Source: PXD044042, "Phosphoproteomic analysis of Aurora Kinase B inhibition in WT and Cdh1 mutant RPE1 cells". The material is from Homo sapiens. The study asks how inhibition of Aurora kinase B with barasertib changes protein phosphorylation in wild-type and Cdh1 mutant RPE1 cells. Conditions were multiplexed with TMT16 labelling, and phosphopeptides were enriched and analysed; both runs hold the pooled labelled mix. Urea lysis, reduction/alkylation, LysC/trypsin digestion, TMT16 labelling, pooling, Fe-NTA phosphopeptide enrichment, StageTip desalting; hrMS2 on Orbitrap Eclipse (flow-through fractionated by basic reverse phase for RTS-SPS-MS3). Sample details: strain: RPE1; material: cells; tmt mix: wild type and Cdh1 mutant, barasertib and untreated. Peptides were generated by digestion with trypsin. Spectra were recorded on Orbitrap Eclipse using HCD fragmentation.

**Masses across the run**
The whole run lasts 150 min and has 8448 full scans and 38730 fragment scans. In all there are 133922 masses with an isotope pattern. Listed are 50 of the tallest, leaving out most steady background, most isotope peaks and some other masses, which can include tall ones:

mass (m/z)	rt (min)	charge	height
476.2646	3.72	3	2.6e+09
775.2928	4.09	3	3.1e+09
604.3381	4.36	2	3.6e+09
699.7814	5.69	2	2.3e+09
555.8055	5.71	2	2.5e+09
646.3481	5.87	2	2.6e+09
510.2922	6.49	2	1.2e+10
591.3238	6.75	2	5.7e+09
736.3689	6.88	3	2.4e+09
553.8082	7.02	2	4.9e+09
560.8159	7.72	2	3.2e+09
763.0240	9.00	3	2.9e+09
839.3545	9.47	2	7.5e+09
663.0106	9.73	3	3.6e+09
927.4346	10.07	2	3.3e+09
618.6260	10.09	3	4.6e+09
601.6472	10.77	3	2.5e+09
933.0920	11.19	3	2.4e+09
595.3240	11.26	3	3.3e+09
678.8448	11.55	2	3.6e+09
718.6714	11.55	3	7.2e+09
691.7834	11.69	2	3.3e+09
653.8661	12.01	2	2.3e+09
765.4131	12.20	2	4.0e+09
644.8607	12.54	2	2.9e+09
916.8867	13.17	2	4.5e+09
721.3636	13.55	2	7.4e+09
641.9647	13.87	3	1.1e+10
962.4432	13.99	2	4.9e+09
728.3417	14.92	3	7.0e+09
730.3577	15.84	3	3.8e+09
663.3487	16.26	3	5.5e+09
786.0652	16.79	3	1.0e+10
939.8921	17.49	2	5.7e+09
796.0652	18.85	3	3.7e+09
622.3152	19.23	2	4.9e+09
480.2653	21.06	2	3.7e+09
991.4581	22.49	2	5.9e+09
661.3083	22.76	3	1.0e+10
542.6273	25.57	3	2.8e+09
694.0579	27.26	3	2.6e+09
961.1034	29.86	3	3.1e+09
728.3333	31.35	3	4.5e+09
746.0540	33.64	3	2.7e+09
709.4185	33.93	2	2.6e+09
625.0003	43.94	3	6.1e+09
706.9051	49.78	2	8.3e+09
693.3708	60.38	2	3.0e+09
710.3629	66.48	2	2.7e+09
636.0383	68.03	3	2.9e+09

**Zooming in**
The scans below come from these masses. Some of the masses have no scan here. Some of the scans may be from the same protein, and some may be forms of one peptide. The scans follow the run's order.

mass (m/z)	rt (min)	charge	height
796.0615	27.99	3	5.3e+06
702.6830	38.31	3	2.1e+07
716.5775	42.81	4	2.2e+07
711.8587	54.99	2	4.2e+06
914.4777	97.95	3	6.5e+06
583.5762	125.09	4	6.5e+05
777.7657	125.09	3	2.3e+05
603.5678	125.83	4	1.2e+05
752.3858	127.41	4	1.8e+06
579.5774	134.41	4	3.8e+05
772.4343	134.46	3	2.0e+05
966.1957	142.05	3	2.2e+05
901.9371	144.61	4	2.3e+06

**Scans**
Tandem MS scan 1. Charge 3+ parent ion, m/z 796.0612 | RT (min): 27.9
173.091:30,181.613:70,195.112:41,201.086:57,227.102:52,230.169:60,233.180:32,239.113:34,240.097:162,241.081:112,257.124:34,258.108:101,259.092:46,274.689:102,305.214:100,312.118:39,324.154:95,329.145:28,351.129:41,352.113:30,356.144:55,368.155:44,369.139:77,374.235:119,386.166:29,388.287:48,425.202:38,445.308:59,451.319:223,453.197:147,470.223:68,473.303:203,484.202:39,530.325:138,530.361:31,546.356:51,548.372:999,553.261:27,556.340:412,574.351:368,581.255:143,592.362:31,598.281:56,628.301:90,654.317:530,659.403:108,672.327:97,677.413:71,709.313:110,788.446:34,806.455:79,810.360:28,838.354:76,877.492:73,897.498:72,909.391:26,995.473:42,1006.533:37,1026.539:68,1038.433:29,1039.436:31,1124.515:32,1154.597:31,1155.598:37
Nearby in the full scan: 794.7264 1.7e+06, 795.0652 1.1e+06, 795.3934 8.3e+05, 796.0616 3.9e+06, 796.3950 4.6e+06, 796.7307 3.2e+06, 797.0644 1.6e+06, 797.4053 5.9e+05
Likeliest peptide: [TMTpro]-S[Phospho]VTPPEEQQEAEEPK[TMTpro]
P(correct): 95%
Source protein: M-phase inducer phosphatase 2 (CDC25B, P30305)
Ions assigned:
173.091:30 = internal EA-CO,181.613:70 = unknown,195.112:41 = internal PP,201.086:57 = internal EA,227.102:52 = internal PE,230.169:60 = unknown,233.180:32 = unknown,239.113:34 = unknown,240.097:162 = internal EQ-H2O,241.081:112 = internal EE-H2O,257.124:34 = internal QQ,258.108:101 = internal EQ,259.092:46 = internal EE,274.689:102 = y2++,305.214:100 = cleaved tag,312.118:39 = unknown,324.154:95 = internal PPE,329.145:28 = internal QEA,351.129:41 = unknown,352.113:30 = unknown,356.144:55 = internal PEE,368.155:44 = internal EQQ-H2O,369.139:77 = unknown,374.235:119 = unknown,386.166:29 = internal EQQ,388.287:48 = unknown,425.202:38 = internal TPPE,445.308:59 = unknown,451.319:223 = y1,453.197:147 = internal PPEE,470.223:68 = unknown,473.303:203 = b2-H3PO4,484.202:39 = internal PEEQ,530.325:138 = unknown,530.361:31 = y2-H2O,546.356:51 = unknown,548.372:999 = y2,553.261:27 = unknown,556.340:412 = unknown,574.351:368 = b3-H3PO4,581.255:143 = internal PPEEQ,592.362:31 = unknown,598.281:56 = unknown,628.301:90 = unknown,654.317:530 = b3-H2O,659.403:108 = y3-H2O,672.327:97 = b3,677.413:71 = y3,709.313:110 = internal PPEEQQ,788.446:34 = y4-H2O,806.455:79 = y4,810.360:28 = unknown,838.354:76 = unknown,877.492:73 = y5,897.498:72 = b6-H3PO4,909.391:26 = unknown,995.473:42 = b6,1006.533:37 = y6,1026.539:68 = b7-H3PO4,1038.433:29 = unknown,1039.436:31 = unknown,1124.515:32 = b7,1154.597:31 = b8-H3PO4,1155.598:37 = b8-H3PO4 isotope

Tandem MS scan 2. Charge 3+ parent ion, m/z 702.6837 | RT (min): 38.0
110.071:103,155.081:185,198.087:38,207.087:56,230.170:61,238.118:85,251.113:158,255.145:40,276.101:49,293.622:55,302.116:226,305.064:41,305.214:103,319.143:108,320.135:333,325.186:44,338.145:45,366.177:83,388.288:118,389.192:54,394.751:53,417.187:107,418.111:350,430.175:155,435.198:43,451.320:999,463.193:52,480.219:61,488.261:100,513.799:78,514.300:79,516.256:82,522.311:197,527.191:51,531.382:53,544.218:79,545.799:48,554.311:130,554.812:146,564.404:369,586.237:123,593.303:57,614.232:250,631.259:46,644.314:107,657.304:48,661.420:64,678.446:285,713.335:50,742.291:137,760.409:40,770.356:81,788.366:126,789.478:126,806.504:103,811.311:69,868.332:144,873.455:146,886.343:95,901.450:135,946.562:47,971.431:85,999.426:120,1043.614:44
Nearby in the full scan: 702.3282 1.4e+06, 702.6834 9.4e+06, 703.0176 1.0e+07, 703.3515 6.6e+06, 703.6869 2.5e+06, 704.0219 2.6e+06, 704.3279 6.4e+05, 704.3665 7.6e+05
Likeliest peptide: [Acetyl]-AHS[Phospho]PVQSGLPGM[Oxidation]QNLK[TMTpro]
P(correct): 99%
Source protein: Isoform A of Serine/threonine-protein kinase 24 (STK24, Q9Y6E0-2)
Ions assigned:
110.071:103 = immonium H,155.081:185 = internal PG,198.087:38 = unknown,207.087:56 = unknown,230.170:61 = unknown,238.118:85 = unknown,251.113:158 = b2,255.145:40 = unknown,276.101:49 = internal M[Oxidation]Q,293.622:55 = unknown,302.116:226 = internal PGM[Oxidation],305.064:41 = internal HS[Phospho],305.214:103 = cleaved tag,319.143:108 = unknown,320.135:333 = b3-H3PO4,325.186:44 = internal PVQ,338.145:45 = unknown,366.177:83 = b7-H3PO4++,388.288:118 = unknown,389.192:54 = unknown,394.751:53 = unknown,417.187:107 = b4-H3PO4,418.111:350 = b3,430.175:155 = internal PGM[Oxidation]Q,435.198:43 = unknown,451.320:999 = y1,463.193:52 = unknown,480.219:61 = unknown,488.261:100 = unknown,513.799:78 = unknown,514.300:79 = unknown,516.256:82 = b5-H3PO4,522.311:197 = y7-CH4SO++,527.191:51 = unknown,531.382:53 = unknown,544.218:79 = internal PGM[Oxidation]QN,545.799:48 = y7-NH3++,554.311:130 = y7++,554.812:146 = y7++ isotope,564.404:369 = y2,586.237:123 = a5,593.303:57 = unknown,614.232:250 = b5,631.259:46 = unknown,644.314:107 = b6-H3PO4,657.304:48 = internal PGM[Oxidation]QNL,661.420:64 = y3-NH3,678.446:285 = y3,713.335:50 = unknown,742.291:137 = b6,760.409:40 = unknown,770.356:81 = unknown,788.366:126 = b8-H3PO4,789.478:126 = y4-NH3,806.504:103 = y4,811.311:69 = b7-H2O,868.332:144 = b8-H2O,873.455:146 = unknown,886.343:95 = b8,901.450:135 = b9-H3PO4,946.562:47 = y6-CH4SO,971.431:85 = a9,999.426:120 = b9,1043.614:44 = y7-CH4SO

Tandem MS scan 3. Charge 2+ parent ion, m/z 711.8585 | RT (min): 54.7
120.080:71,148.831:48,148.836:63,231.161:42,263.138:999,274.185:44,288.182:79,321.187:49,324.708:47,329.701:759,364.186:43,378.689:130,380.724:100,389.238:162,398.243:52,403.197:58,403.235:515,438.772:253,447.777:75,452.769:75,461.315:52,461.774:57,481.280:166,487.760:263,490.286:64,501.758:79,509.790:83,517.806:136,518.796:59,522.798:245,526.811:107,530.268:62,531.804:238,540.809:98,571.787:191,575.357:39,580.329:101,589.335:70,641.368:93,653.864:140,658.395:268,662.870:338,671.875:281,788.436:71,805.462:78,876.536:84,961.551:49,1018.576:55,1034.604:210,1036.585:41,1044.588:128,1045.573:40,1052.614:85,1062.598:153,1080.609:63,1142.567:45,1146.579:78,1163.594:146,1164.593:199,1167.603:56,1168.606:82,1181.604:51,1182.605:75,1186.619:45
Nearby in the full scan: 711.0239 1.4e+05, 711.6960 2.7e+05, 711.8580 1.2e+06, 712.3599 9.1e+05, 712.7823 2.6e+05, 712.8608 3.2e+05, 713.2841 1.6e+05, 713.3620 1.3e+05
Likeliest peptide: [TMTpro]-RNT[Phospho]FVGTPF
P(correct): 99%
Source protein: Isoform A of Serine/threonine-protein kinase 24 (STK24, Q9Y6E0-2) (or a close relative)
Ions assigned:
120.080:71 = immonium F,148.831:48 = unknown,148.836:63 = unknown,231.161:42 = unknown,263.138:999 = y2,274.185:44 = unknown,288.182:79 = unknown,321.187:49 = unknown,324.708:47 = unknown,329.701:759 = unknown,364.186:43 = y3,378.689:130 = unknown,380.724:100 = unknown,389.238:162 = unknown,398.243:52 = unknown,403.197:58 = y4-H2O,403.235:515 = b4-H3PO4++,438.772:253 = unknown,447.777:75 = unknown,452.769:75 = b5-H3PO4++,461.315:52 = b1,461.774:57 = unknown,481.280:166 = b6-H3PO4++,487.760:263 = unknown,490.286:64 = unknown,501.758:79 = b5++,509.790:83 = unknown,517.806:136 = unknown,518.796:59 = unknown,522.798:245 = unknown,526.811:107 = unknown,530.268:62 = b6++,531.804:238 = b7-H3PO4++,540.809:98 = unknown,571.787:191 = b7-H2O++,575.357:39 = b2,580.329:101 = b8-H3PO4++,589.335:70 = unknown,641.368:93 = unknown,653.864:140 = unknown,658.395:268 = b3-H3PO4,662.870:338 = prec-H3PO4++,671.875:281 = unknown,788.436:71 = unknown,805.462:78 = b4-H3PO4,876.536:84 = unknown,961.551:49 = b6-H3PO4,1018.576:55 = unknown,1034.604:210 = unknown,1036.585:41 = unknown,1044.588:128 = unknown,1045.573:40 = unknown,1052.614:85 = unknown,1062.598:153 = b7-H3PO4,1080.609:63 = unknown,1142.567:45 = b7-H2O,1146.579:78 = unknown,1163.594:146 = unknown,1164.593:199 = unknown,1167.603:56 = unknown,1168.606:82 = unknown,1181.604:51 = unknown,1182.605:75 = unknown,1186.619:45 = unknown

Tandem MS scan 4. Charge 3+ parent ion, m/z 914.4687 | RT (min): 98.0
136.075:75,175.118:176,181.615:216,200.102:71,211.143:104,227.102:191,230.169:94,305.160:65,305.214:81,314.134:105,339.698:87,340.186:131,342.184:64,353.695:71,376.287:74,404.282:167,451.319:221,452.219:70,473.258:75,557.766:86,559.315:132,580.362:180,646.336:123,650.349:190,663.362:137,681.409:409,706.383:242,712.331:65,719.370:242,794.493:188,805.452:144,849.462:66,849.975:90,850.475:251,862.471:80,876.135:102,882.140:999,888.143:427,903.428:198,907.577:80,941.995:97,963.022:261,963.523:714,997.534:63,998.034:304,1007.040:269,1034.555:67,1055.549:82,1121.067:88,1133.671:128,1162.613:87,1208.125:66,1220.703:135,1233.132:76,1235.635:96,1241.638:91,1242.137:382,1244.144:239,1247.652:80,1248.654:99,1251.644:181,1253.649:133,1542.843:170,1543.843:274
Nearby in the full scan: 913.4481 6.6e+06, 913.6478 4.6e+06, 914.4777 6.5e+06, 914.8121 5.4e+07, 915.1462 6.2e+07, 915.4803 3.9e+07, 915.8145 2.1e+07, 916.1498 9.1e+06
Likeliest peptide: [TMTpro]-VMDS[Phospho]PERPVVNANVSVPLMFR
P(correct): 90%
Source protein: Spindle and centriole-associated protein 1 (SPICE1, Q8N0Z3)
Ions assigned:
136.075:75 = unknown,175.118:176 = y1,181.615:216 = unknown,200.102:71 = unknown,211.143:104 = unknown,227.102:191 = unknown,230.169:94 = unknown,305.160:65 = y2-NH3,305.214:81 = cleaved tag,314.134:105 = unknown,339.698:87 = unknown,340.186:131 = unknown,342.184:64 = unknown,353.695:71 = unknown,376.287:74 = a1,404.282:167 = b1,451.319:221 = unknown,452.219:70 = unknown,473.258:75 = unknown,557.766:86 = unknown,559.315:132 = unknown,580.362:180 = unknown,646.336:123 = y5-NH3,650.349:190 = b3,663.362:137 = y5,681.409:409 = unknown,706.383:242 = unknown,712.331:65 = unknown,719.370:242 = b4-H3PO4,794.493:188 = unknown,805.452:144 = unknown,849.462:66 = y7,849.975:90 = y15++,850.475:251 = unknown,862.471:80 = unknown,876.135:102 = unknown,882.140:999 = unknown,888.143:427 = unknown,903.428:198 = unknown,907.577:80 = unknown,941.995:97 = unknown,963.022:261 = y17++,963.523:714 = unknown,997.534:63 = y18-H3PO4++,998.034:304 = unknown,1007.040:269 = unknown,1034.555:67 = unknown,1055.549:82 = unknown,1121.067:88 = unknown,1133.671:128 = unknown,1162.613:87 = unknown,1208.125:66 = unknown,1220.703:135 = unknown,1233.132:76 = unknown,1235.635:96 = unknown,1241.638:91 = unknown,1242.137:382 = unknown,1244.144:239 = unknown,1247.652:80 = y11,1248.654:99 = y11 isotope,1251.644:181 = unknown,1253.649:133 = unknown,1542.843:170 = y14,1543.843:274 = y14 isotope

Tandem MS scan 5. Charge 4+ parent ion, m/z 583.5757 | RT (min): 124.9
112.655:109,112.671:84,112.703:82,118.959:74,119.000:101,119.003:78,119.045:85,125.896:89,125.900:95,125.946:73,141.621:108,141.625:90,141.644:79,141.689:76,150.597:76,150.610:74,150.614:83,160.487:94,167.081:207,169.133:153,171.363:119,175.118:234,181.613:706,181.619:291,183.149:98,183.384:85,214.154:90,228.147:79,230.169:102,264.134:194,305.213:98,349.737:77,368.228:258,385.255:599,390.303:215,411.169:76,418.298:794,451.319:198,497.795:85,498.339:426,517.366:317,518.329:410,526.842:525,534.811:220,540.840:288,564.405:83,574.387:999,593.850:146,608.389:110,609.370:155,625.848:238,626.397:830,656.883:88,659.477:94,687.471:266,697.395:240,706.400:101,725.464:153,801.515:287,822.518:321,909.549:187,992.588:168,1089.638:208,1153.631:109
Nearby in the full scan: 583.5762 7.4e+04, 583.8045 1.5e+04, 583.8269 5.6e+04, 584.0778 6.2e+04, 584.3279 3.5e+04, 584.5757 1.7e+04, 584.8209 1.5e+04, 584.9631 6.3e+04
Likeliest peptide: [TMTpro]-LVGLNLS[Phospho]PPM[Oxidation]SPVQLPLR
P(correct): 99%
Source protein: Spindle and centriole-associated protein 1 (SPICE1, Q8N0Z3)
Ions assigned:
112.655:109 = unknown,112.671:84 = unknown,112.703:82 = unknown,118.959:74 = unknown,119.000:101 = unknown,119.003:78 = unknown,119.045:85 = unknown,125.896:89 = unknown,125.900:95 = unknown,125.946:73 = unknown,141.621:108 = unknown,141.625:90 = unknown,141.644:79 = unknown,141.689:76 = unknown,150.597:76 = unknown,150.610:74 = unknown,150.614:83 = unknown,160.487:94 = unknown,167.081:207 = unknown,169.133:153 = unknown,171.363:119 = unknown,175.118:234 = y1,181.613:706 = unknown,181.619:291 = unknown,183.149:98 = unknown,183.384:85 = unknown,214.154:90 = unknown,228.147:79 = unknown,230.169:102 = unknown,264.134:194 = unknown,305.213:98 = cleaved tag,349.737:77 = unknown,368.228:258 = y3-NH3,385.255:599 = y3,390.303:215 = a1,411.169:76 = unknown,418.298:794 = b1,451.319:198 = unknown,497.795:85 = unknown,498.339:426 = y4,517.366:317 = b2,518.329:410 = unknown,526.842:525 = unknown,534.811:220 = unknown,540.840:288 = unknown,564.405:83 = unknown,574.387:999 = b3,593.850:146 = y11-CH4SO++,608.389:110 = unknown,609.370:155 = y5-NH3,625.848:238 = y11++,626.397:830 = y5,656.883:88 = unknown,659.477:94 = a4,687.471:266 = b4,697.395:240 = unknown,706.400:101 = unknown,725.464:153 = y6,801.515:287 = b5,822.518:321 = y7,909.549:187 = y8,992.588:168 = y9-CH4SO,1089.638:208 = y10-CH4SO,1153.631:109 = y10

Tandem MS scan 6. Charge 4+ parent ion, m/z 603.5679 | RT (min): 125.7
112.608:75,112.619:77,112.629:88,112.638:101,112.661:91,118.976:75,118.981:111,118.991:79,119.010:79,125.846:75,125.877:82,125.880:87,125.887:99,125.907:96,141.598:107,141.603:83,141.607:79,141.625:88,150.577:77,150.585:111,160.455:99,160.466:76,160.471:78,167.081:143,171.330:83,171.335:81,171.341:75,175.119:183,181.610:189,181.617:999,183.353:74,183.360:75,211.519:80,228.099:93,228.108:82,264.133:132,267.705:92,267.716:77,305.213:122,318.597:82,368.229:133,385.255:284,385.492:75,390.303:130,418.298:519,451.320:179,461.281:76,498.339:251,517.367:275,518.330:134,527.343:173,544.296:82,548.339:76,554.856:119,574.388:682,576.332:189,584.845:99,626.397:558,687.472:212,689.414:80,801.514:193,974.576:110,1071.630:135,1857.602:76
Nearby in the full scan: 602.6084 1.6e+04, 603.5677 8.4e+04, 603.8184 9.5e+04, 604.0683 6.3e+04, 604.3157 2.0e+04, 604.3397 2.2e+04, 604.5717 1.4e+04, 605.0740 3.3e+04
Against scan 5, this peptide measures about 79.97 Da heavier. The peaks in common include that scan's b2, b3, b4, b5, y1, y3, y4 and y5.
Likeliest peptide: [TMTpro]-LVGLNLS[Phospho]PPM[Oxidation]S[Phospho]PVQLPLR
P(correct): 99%
Source protein: Spindle and centriole-associated protein 1 (SPICE1, Q8N0Z3)
Ions assigned:
112.608:75 = unknown,112.619:77 = unknown,112.629:88 = unknown,112.638:101 = unknown,112.661:91 = unknown,118.976:75 = unknown,118.981:111 = unknown,118.991:79 = unknown,119.010:79 = unknown,125.846:75 = unknown,125.877:82 = unknown,125.880:87 = unknown,125.887:99 = unknown,125.907:96 = unknown,141.598:107 = unknown,141.603:83 = unknown,141.607:79 = unknown,141.625:88 = unknown,150.577:77 = unknown,150.585:111 = unknown,160.455:99 = unknown,160.466:76 = unknown,160.471:78 = unknown,167.081:143 = unknown,171.330:83 = unknown,171.335:81 = unknown,171.341:75 = unknown,175.119:183 = y1,181.610:189 = unknown,181.617:999 = unknown,183.353:74 = unknown,183.360:75 = unknown,211.519:80 = unknown,228.099:93 = unknown,228.108:82 = unknown,264.133:132 = unknown,267.705:92 = unknown,267.716:77 = unknown,305.213:122 = cleaved tag,318.597:82 = unknown,368.229:133 = y3-NH3,385.255:284 = y3,385.492:75 = unknown,390.303:130 = a1,418.298:519 = b1,451.320:179 = unknown,461.281:76 = unknown,498.339:251 = y4,517.367:275 = b2,518.330:134 = unknown,527.343:173 = unknown,544.296:82 = unknown,548.339:76 = unknown,554.856:119 = unknown,574.388:682 = b3,576.332:189 = unknown,584.845:99 = unknown,626.397:558 = y5,687.472:212 = b4,689.414:80 = unknown,801.514:193 = b5,974.576:110 = unknown,1071.630:135 = unknown,1857.602:76 = unknown

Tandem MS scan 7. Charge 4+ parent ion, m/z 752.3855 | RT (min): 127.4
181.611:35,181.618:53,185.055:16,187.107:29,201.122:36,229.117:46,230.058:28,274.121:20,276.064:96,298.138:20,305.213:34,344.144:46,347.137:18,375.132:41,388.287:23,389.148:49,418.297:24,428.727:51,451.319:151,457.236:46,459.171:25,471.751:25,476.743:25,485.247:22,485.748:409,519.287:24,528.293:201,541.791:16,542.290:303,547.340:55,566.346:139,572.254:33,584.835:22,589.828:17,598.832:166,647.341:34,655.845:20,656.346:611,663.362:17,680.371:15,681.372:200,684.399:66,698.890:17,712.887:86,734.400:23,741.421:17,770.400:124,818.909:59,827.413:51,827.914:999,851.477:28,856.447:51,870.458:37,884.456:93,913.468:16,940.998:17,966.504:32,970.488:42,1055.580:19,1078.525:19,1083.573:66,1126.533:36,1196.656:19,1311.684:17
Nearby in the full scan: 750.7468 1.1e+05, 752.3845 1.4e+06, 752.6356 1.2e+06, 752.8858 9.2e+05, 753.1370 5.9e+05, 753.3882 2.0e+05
Likeliest peptide: [TMTpro]-LEHGDGGILDLDDILC[Carbamidomethyl]DVADDK[TMTpro]
P(correct): 99%
Source protein: Partitioning defective 3 homolog (PARD3, Q8TEW0)
Ions assigned:
181.611:35 = unknown,181.618:53 = unknown,185.055:16 = unknown,187.107:29 = unknown,201.122:36 = internal LD-CO,229.117:46 = internal LD,230.058:28 = unknown,274.121:20 = internal LC[Carbamidomethyl],276.064:96 = internal C[Carbamidomethyl]D,298.138:20 = unknown,305.213:34 = cleaved tag,344.144:46 = internal DLD,347.137:18 = unknown,375.132:41 = internal C[Carbamidomethyl]DV,388.287:23 = unknown,389.148:49 = internal LC[Carbamidomethyl]D,418.297:24 = b1,428.727:51 = b5++,451.319:151 = y1,457.236:46 = b6++,459.171:25 = internal DLDD,471.751:25 = unknown,476.743:25 = b7-H2O++,485.247:22 = unknown,485.748:409 = b7++,519.287:24 = unknown,528.293:201 = unknown,541.791:16 = unknown,542.290:303 = b8++,547.340:55 = b2,566.346:139 = y2,572.254:33 = unknown,584.835:22 = unknown,589.828:17 = b9-H2O++,598.832:166 = b9++,647.341:34 = b10-H2O++,655.845:20 = unknown,656.346:611 = b10++,663.362:17 = y3-H2O,680.371:15 = unknown,681.372:200 = y3,684.399:66 = b3,698.890:17 = unknown,712.887:86 = b11++,734.400:23 = y4-H2O,741.421:17 = b4,770.400:124 = b12++,818.909:59 = b13-H2O++,827.413:51 = unknown,827.914:999 = b13++,851.477:28 = y5,856.447:51 = b5,870.458:37 = unknown,884.456:93 = b14++,913.468:16 = b6,940.998:17 = b15++,966.504:32 = y6,970.488:42 = b7,1055.580:19 = a8,1078.525:19 = b17++,1083.573:66 = b8,1126.533:36 = y7,1196.656:19 = b9,1311.684:17 = b10

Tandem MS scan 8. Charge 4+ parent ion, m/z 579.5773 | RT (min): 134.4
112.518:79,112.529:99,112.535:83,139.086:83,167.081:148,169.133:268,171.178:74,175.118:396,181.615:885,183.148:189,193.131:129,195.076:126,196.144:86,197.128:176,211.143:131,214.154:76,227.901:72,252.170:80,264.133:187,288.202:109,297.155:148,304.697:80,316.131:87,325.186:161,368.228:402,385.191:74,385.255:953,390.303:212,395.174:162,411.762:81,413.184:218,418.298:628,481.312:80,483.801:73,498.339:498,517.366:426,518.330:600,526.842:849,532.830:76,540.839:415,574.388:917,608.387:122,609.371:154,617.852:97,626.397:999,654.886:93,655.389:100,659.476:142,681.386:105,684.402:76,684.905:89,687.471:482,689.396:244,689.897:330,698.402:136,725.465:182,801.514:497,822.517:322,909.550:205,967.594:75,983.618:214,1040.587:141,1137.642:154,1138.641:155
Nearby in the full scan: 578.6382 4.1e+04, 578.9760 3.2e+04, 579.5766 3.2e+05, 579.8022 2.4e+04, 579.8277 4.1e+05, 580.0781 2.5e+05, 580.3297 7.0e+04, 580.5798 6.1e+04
Compared with scan 5, the neutral mass is about 15.99 Da lighter. Recurring here: scan 5's b5, y1, y3, y4, y5, y6, y7 and y8. Shifted by that mass, divided by the ion's charge: that scan's y10 to 1137.64, y11++ to 617.85.
Likeliest peptide: [TMTpro]-LVGLNLS[Phospho]PPMSPVQLPLR
P(correct): 99%
Source protein: Spindle and centriole-associated protein 1 (SPICE1, Q8N0Z3)
Ions assigned:
112.518:79 = unknown,112.529:99 = unknown,112.535:83 = unknown,139.086:83 = unknown,167.081:148 = unknown,169.133:268 = internal PV-CO,171.178:74 = unknown,175.118:396 = y1,181.615:885 = unknown,183.148:189 = internal LP-CO,193.131:129 = y3++,195.076:126 = unknown,196.144:86 = unknown,197.128:176 = internal PV,211.143:131 = internal LP,214.154:76 = unknown,227.901:72 = unknown,252.170:80 = unknown,264.133:187 = unknown,288.202:109 = y2,297.155:148 = unknown,304.697:80 = unknown,316.131:87 = internal PMS,325.186:161 = internal PVQ,368.228:402 = y3-NH3,385.191:74 = unknown,385.255:953 = y3,390.303:212 = a1,395.174:162 = unknown,411.762:81 = y7++,413.184:218 = internal PPMS,418.298:628 = b1,481.312:80 = y4-NH3,483.801:73 = unknown,498.339:498 = y4,517.366:426 = b2,518.330:600 = unknown,526.842:849 = unknown,532.830:76 = unknown,540.839:415 = unknown,574.388:917 = b3,608.387:122 = unknown,609.371:154 = y5-NH3,617.852:97 = y11++,626.397:999 = y5,654.886:93 = unknown,655.389:100 = unknown,659.476:142 = a4,681.386:105 = unknown,684.402:76 = unknown,684.905:89 = unknown,687.471:482 = b4,689.396:244 = unknown,689.897:330 = unknown,698.402:136 = unknown,725.465:182 = y6,801.514:497 = b5,822.517:322 = y7,909.550:205 = y8,967.594:75 = unknown,983.618:214 = b7-H3PO4,1040.587:141 = y9,1137.642:154 = y10,1138.641:155 = y10 isotope

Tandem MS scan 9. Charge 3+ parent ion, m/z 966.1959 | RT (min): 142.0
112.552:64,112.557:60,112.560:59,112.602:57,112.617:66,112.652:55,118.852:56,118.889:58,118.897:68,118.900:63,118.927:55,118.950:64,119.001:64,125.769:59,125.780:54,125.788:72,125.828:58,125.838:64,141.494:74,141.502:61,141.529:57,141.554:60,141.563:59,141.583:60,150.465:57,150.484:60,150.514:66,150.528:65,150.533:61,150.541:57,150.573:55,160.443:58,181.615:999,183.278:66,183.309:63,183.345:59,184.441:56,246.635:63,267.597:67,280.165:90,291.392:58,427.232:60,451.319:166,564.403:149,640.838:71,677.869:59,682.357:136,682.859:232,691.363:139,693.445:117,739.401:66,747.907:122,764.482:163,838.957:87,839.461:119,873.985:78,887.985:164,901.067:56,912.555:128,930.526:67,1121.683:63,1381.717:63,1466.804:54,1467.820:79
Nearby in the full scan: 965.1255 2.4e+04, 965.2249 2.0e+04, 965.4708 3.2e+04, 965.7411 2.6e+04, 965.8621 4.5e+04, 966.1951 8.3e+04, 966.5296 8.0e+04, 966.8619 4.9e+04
Likeliest peptide: [TMTpro]-RPFSQC[Carbamidomethyl]LSTIIS[Phospho]PLFAELK[TMTpro] as its M+1 isotope
P(correct): 90%
Source protein: Isoform A of Serine/threonine-protein kinase 24 (STK24, Q9Y6E0-2) (or a close relative)
Ions assigned:
112.552:64 = unknown,112.557:60 = unknown,112.560:59 = unknown,112.602:57 = unknown,112.617:66 = unknown,112.652:55 = unknown,118.852:56 = unknown,118.889:58 = unknown,118.897:68 = unknown,118.900:63 = unknown,118.927:55 = unknown,118.950:64 = unknown,119.001:64 = unknown,125.769:59 = unknown,125.780:54 = unknown,125.788:72 = unknown,125.828:58 = unknown,125.838:64 = unknown,141.494:74 = unknown,141.502:61 = unknown,141.529:57 = unknown,141.554:60 = unknown,141.563:59 = unknown,141.583:60 = unknown,150.465:57 = unknown,150.484:60 = unknown,150.514:66 = unknown,150.528:65 = unknown,150.533:61 = unknown,150.541:57 = unknown,150.573:55 = unknown,160.443:58 = unknown,181.615:999 = unknown,183.278:66 = unknown,183.309:63 = unknown,183.345:59 = unknown,184.441:56 = unknown,246.635:63 = unknown,267.597:67 = unknown,280.165:90 = unknown,291.392:58 = unknown,427.232:60 = unknown,451.319:166 = y1,564.403:149 = y2,640.838:71 = b8++,677.869:59 = unknown,682.357:136 = b9-H2O++,682.859:232 = b9-H2O++ isotope,691.363:139 = b9++,693.445:117 = y3,739.401:66 = unknown,747.907:122 = b10++,764.482:163 = y4,838.957:87 = b12-H3PO4++,839.461:119 = b12-H3PO4++ isotope,873.985:78 = unknown,887.985:164 = unknown,901.067:56 = unknown,912.555:128 = unknown,930.526:67 = unknown,1121.683:63 = y7,1381.717:63 = b9,1466.804:54 = unknown,1467.820:79 = unknown

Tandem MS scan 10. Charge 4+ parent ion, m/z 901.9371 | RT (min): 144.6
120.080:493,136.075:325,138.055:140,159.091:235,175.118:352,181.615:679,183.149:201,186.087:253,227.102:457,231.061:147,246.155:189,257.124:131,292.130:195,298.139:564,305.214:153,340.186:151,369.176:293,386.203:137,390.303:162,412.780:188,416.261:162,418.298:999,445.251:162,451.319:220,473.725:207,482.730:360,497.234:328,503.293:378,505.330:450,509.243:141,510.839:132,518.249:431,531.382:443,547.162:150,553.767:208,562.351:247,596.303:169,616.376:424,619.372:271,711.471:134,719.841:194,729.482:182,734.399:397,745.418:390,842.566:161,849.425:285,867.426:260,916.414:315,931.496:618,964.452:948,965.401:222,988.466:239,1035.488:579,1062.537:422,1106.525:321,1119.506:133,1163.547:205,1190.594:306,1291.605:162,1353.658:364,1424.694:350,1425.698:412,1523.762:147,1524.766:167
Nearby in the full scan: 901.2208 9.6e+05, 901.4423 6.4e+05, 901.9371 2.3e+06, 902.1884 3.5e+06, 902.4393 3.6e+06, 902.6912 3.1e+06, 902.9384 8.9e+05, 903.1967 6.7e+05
Likeliest peptide: [TMTpro]-LSGGDDDAAGQFFPEAAQVAYQMWELSAVAR
P(correct): 99%
Source protein: Annexin A6 (ANXA6, P08133)
Ions assigned:
120.080:493 = immonium F,136.075:325 = immonium Y,138.055:140 = unknown,159.091:235 = immonium W,175.118:352 = y1,181.615:679 = unknown,183.149:201 = unknown,186.087:253 = internal GQ,227.102:457 = internal PE,231.061:147 = internal DD,246.155:189 = y2,257.124:131 = internal AGQ,292.130:195 = internal YQ,298.139:564 = internal PEA,305.214:153 = cleaved tag,340.186:151 = unknown,369.176:293 = internal PEAA,386.203:137 = unknown,390.303:162 = a1,412.780:188 = unknown,416.261:162 = y4,418.298:999 = b1,445.251:162 = unknown,451.319:220 = unknown,473.725:207 = unknown,482.730:360 = unknown,497.234:328 = internal PEAAQ,503.293:378 = y5,505.330:450 = b2,509.243:141 = unknown,510.839:132 = unknown,518.249:431 = unknown,531.382:443 = unknown,547.162:150 = unknown,553.767:208 = unknown,562.351:247 = b3,596.303:169 = internal PEAAQV,616.376:424 = y6,619.372:271 = b4,711.471:134 = unknown,719.841:194 = unknown,729.482:182 = unknown,734.399:397 = b5,745.418:390 = y7,842.566:161 = unknown,849.425:285 = b6,867.426:260 = unknown,916.414:315 = unknown,931.496:618 = y8,964.452:948 = b7,965.401:222 = unknown,988.466:239 = unknown,1035.488:579 = b8,1062.537:422 = y9,1106.525:321 = b9,1119.506:133 = unknown,1163.547:205 = b10,1190.594:306 = y10,1291.605:162 = b11,1353.658:364 = y11,1424.694:350 = y12,1425.698:412 = y12 isotope,1523.762:147 = y13,1524.766:167 = y13 isotope

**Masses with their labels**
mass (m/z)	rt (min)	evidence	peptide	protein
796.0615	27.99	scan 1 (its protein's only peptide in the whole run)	[TMTpro]-S[Phospho]VTPPEEQQEAEEPK[TMTpro]	CDC25B (rests on one peptide)
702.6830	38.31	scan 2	[Acetyl]-AHS[Phospho]PVQSGLPGM[Oxidation]QNLK[TMTpro]	STK24
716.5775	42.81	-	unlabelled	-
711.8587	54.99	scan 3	[TMTpro]-RNT[Phospho]FVGTPF	STK24 (or a close relative)
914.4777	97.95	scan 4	[TMTpro]-VMDS[Phospho]PERPVVNANVSVPLMFR	SPICE1
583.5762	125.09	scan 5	[TMTpro]-LVGLNLS[Phospho]PPM[Oxidation]SPVQLPLR	SPICE1
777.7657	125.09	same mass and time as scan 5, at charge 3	[TMTpro]-LVGLNLS[Phospho]PPM[Oxidation]SPVQLPLR	SPICE1
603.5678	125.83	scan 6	[TMTpro]-LVGLNLS[Phospho]PPM[Oxidation]S[Phospho]PVQLPLR	SPICE1
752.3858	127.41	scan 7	[TMTpro]-LEHGDGGILDLDDILC[Carbamidomethyl]DVADDK[TMTpro]	PARD3
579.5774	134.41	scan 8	[TMTpro]-LVGLNLS[Phospho]PPMSPVQLPLR	SPICE1
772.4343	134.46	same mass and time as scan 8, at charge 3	[TMTpro]-LVGLNLS[Phospho]PPMSPVQLPLR	SPICE1
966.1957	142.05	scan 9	[TMTpro]-RPFSQC[Carbamidomethyl]LSTIIS[Phospho]PLFAELK[TMTpro] as its M+1 isotope	STK24 (or a close relative)
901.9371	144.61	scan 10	[TMTpro]-LSGGDDDAAGQFFPEAAQVAYQMWELSAVAR	ANXA6

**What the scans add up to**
- Scans 2, 3 and 9: 3 peptides of Isoform A of Serine/threonine-protein kinase 24 (STK24, Q9Y6E0-2). These scans cover residues 2-17, 176-184 and 358-376 of its 431 residues. 2 of the peptides could also come from a close relative.
- Scans 4, 5, 6 and 8: 2 peptides of Spindle and centriole-associated protein 1 (SPICE1, Q8N0Z3). These scans cover residues 474-494 and 754-771 of its 855 residues.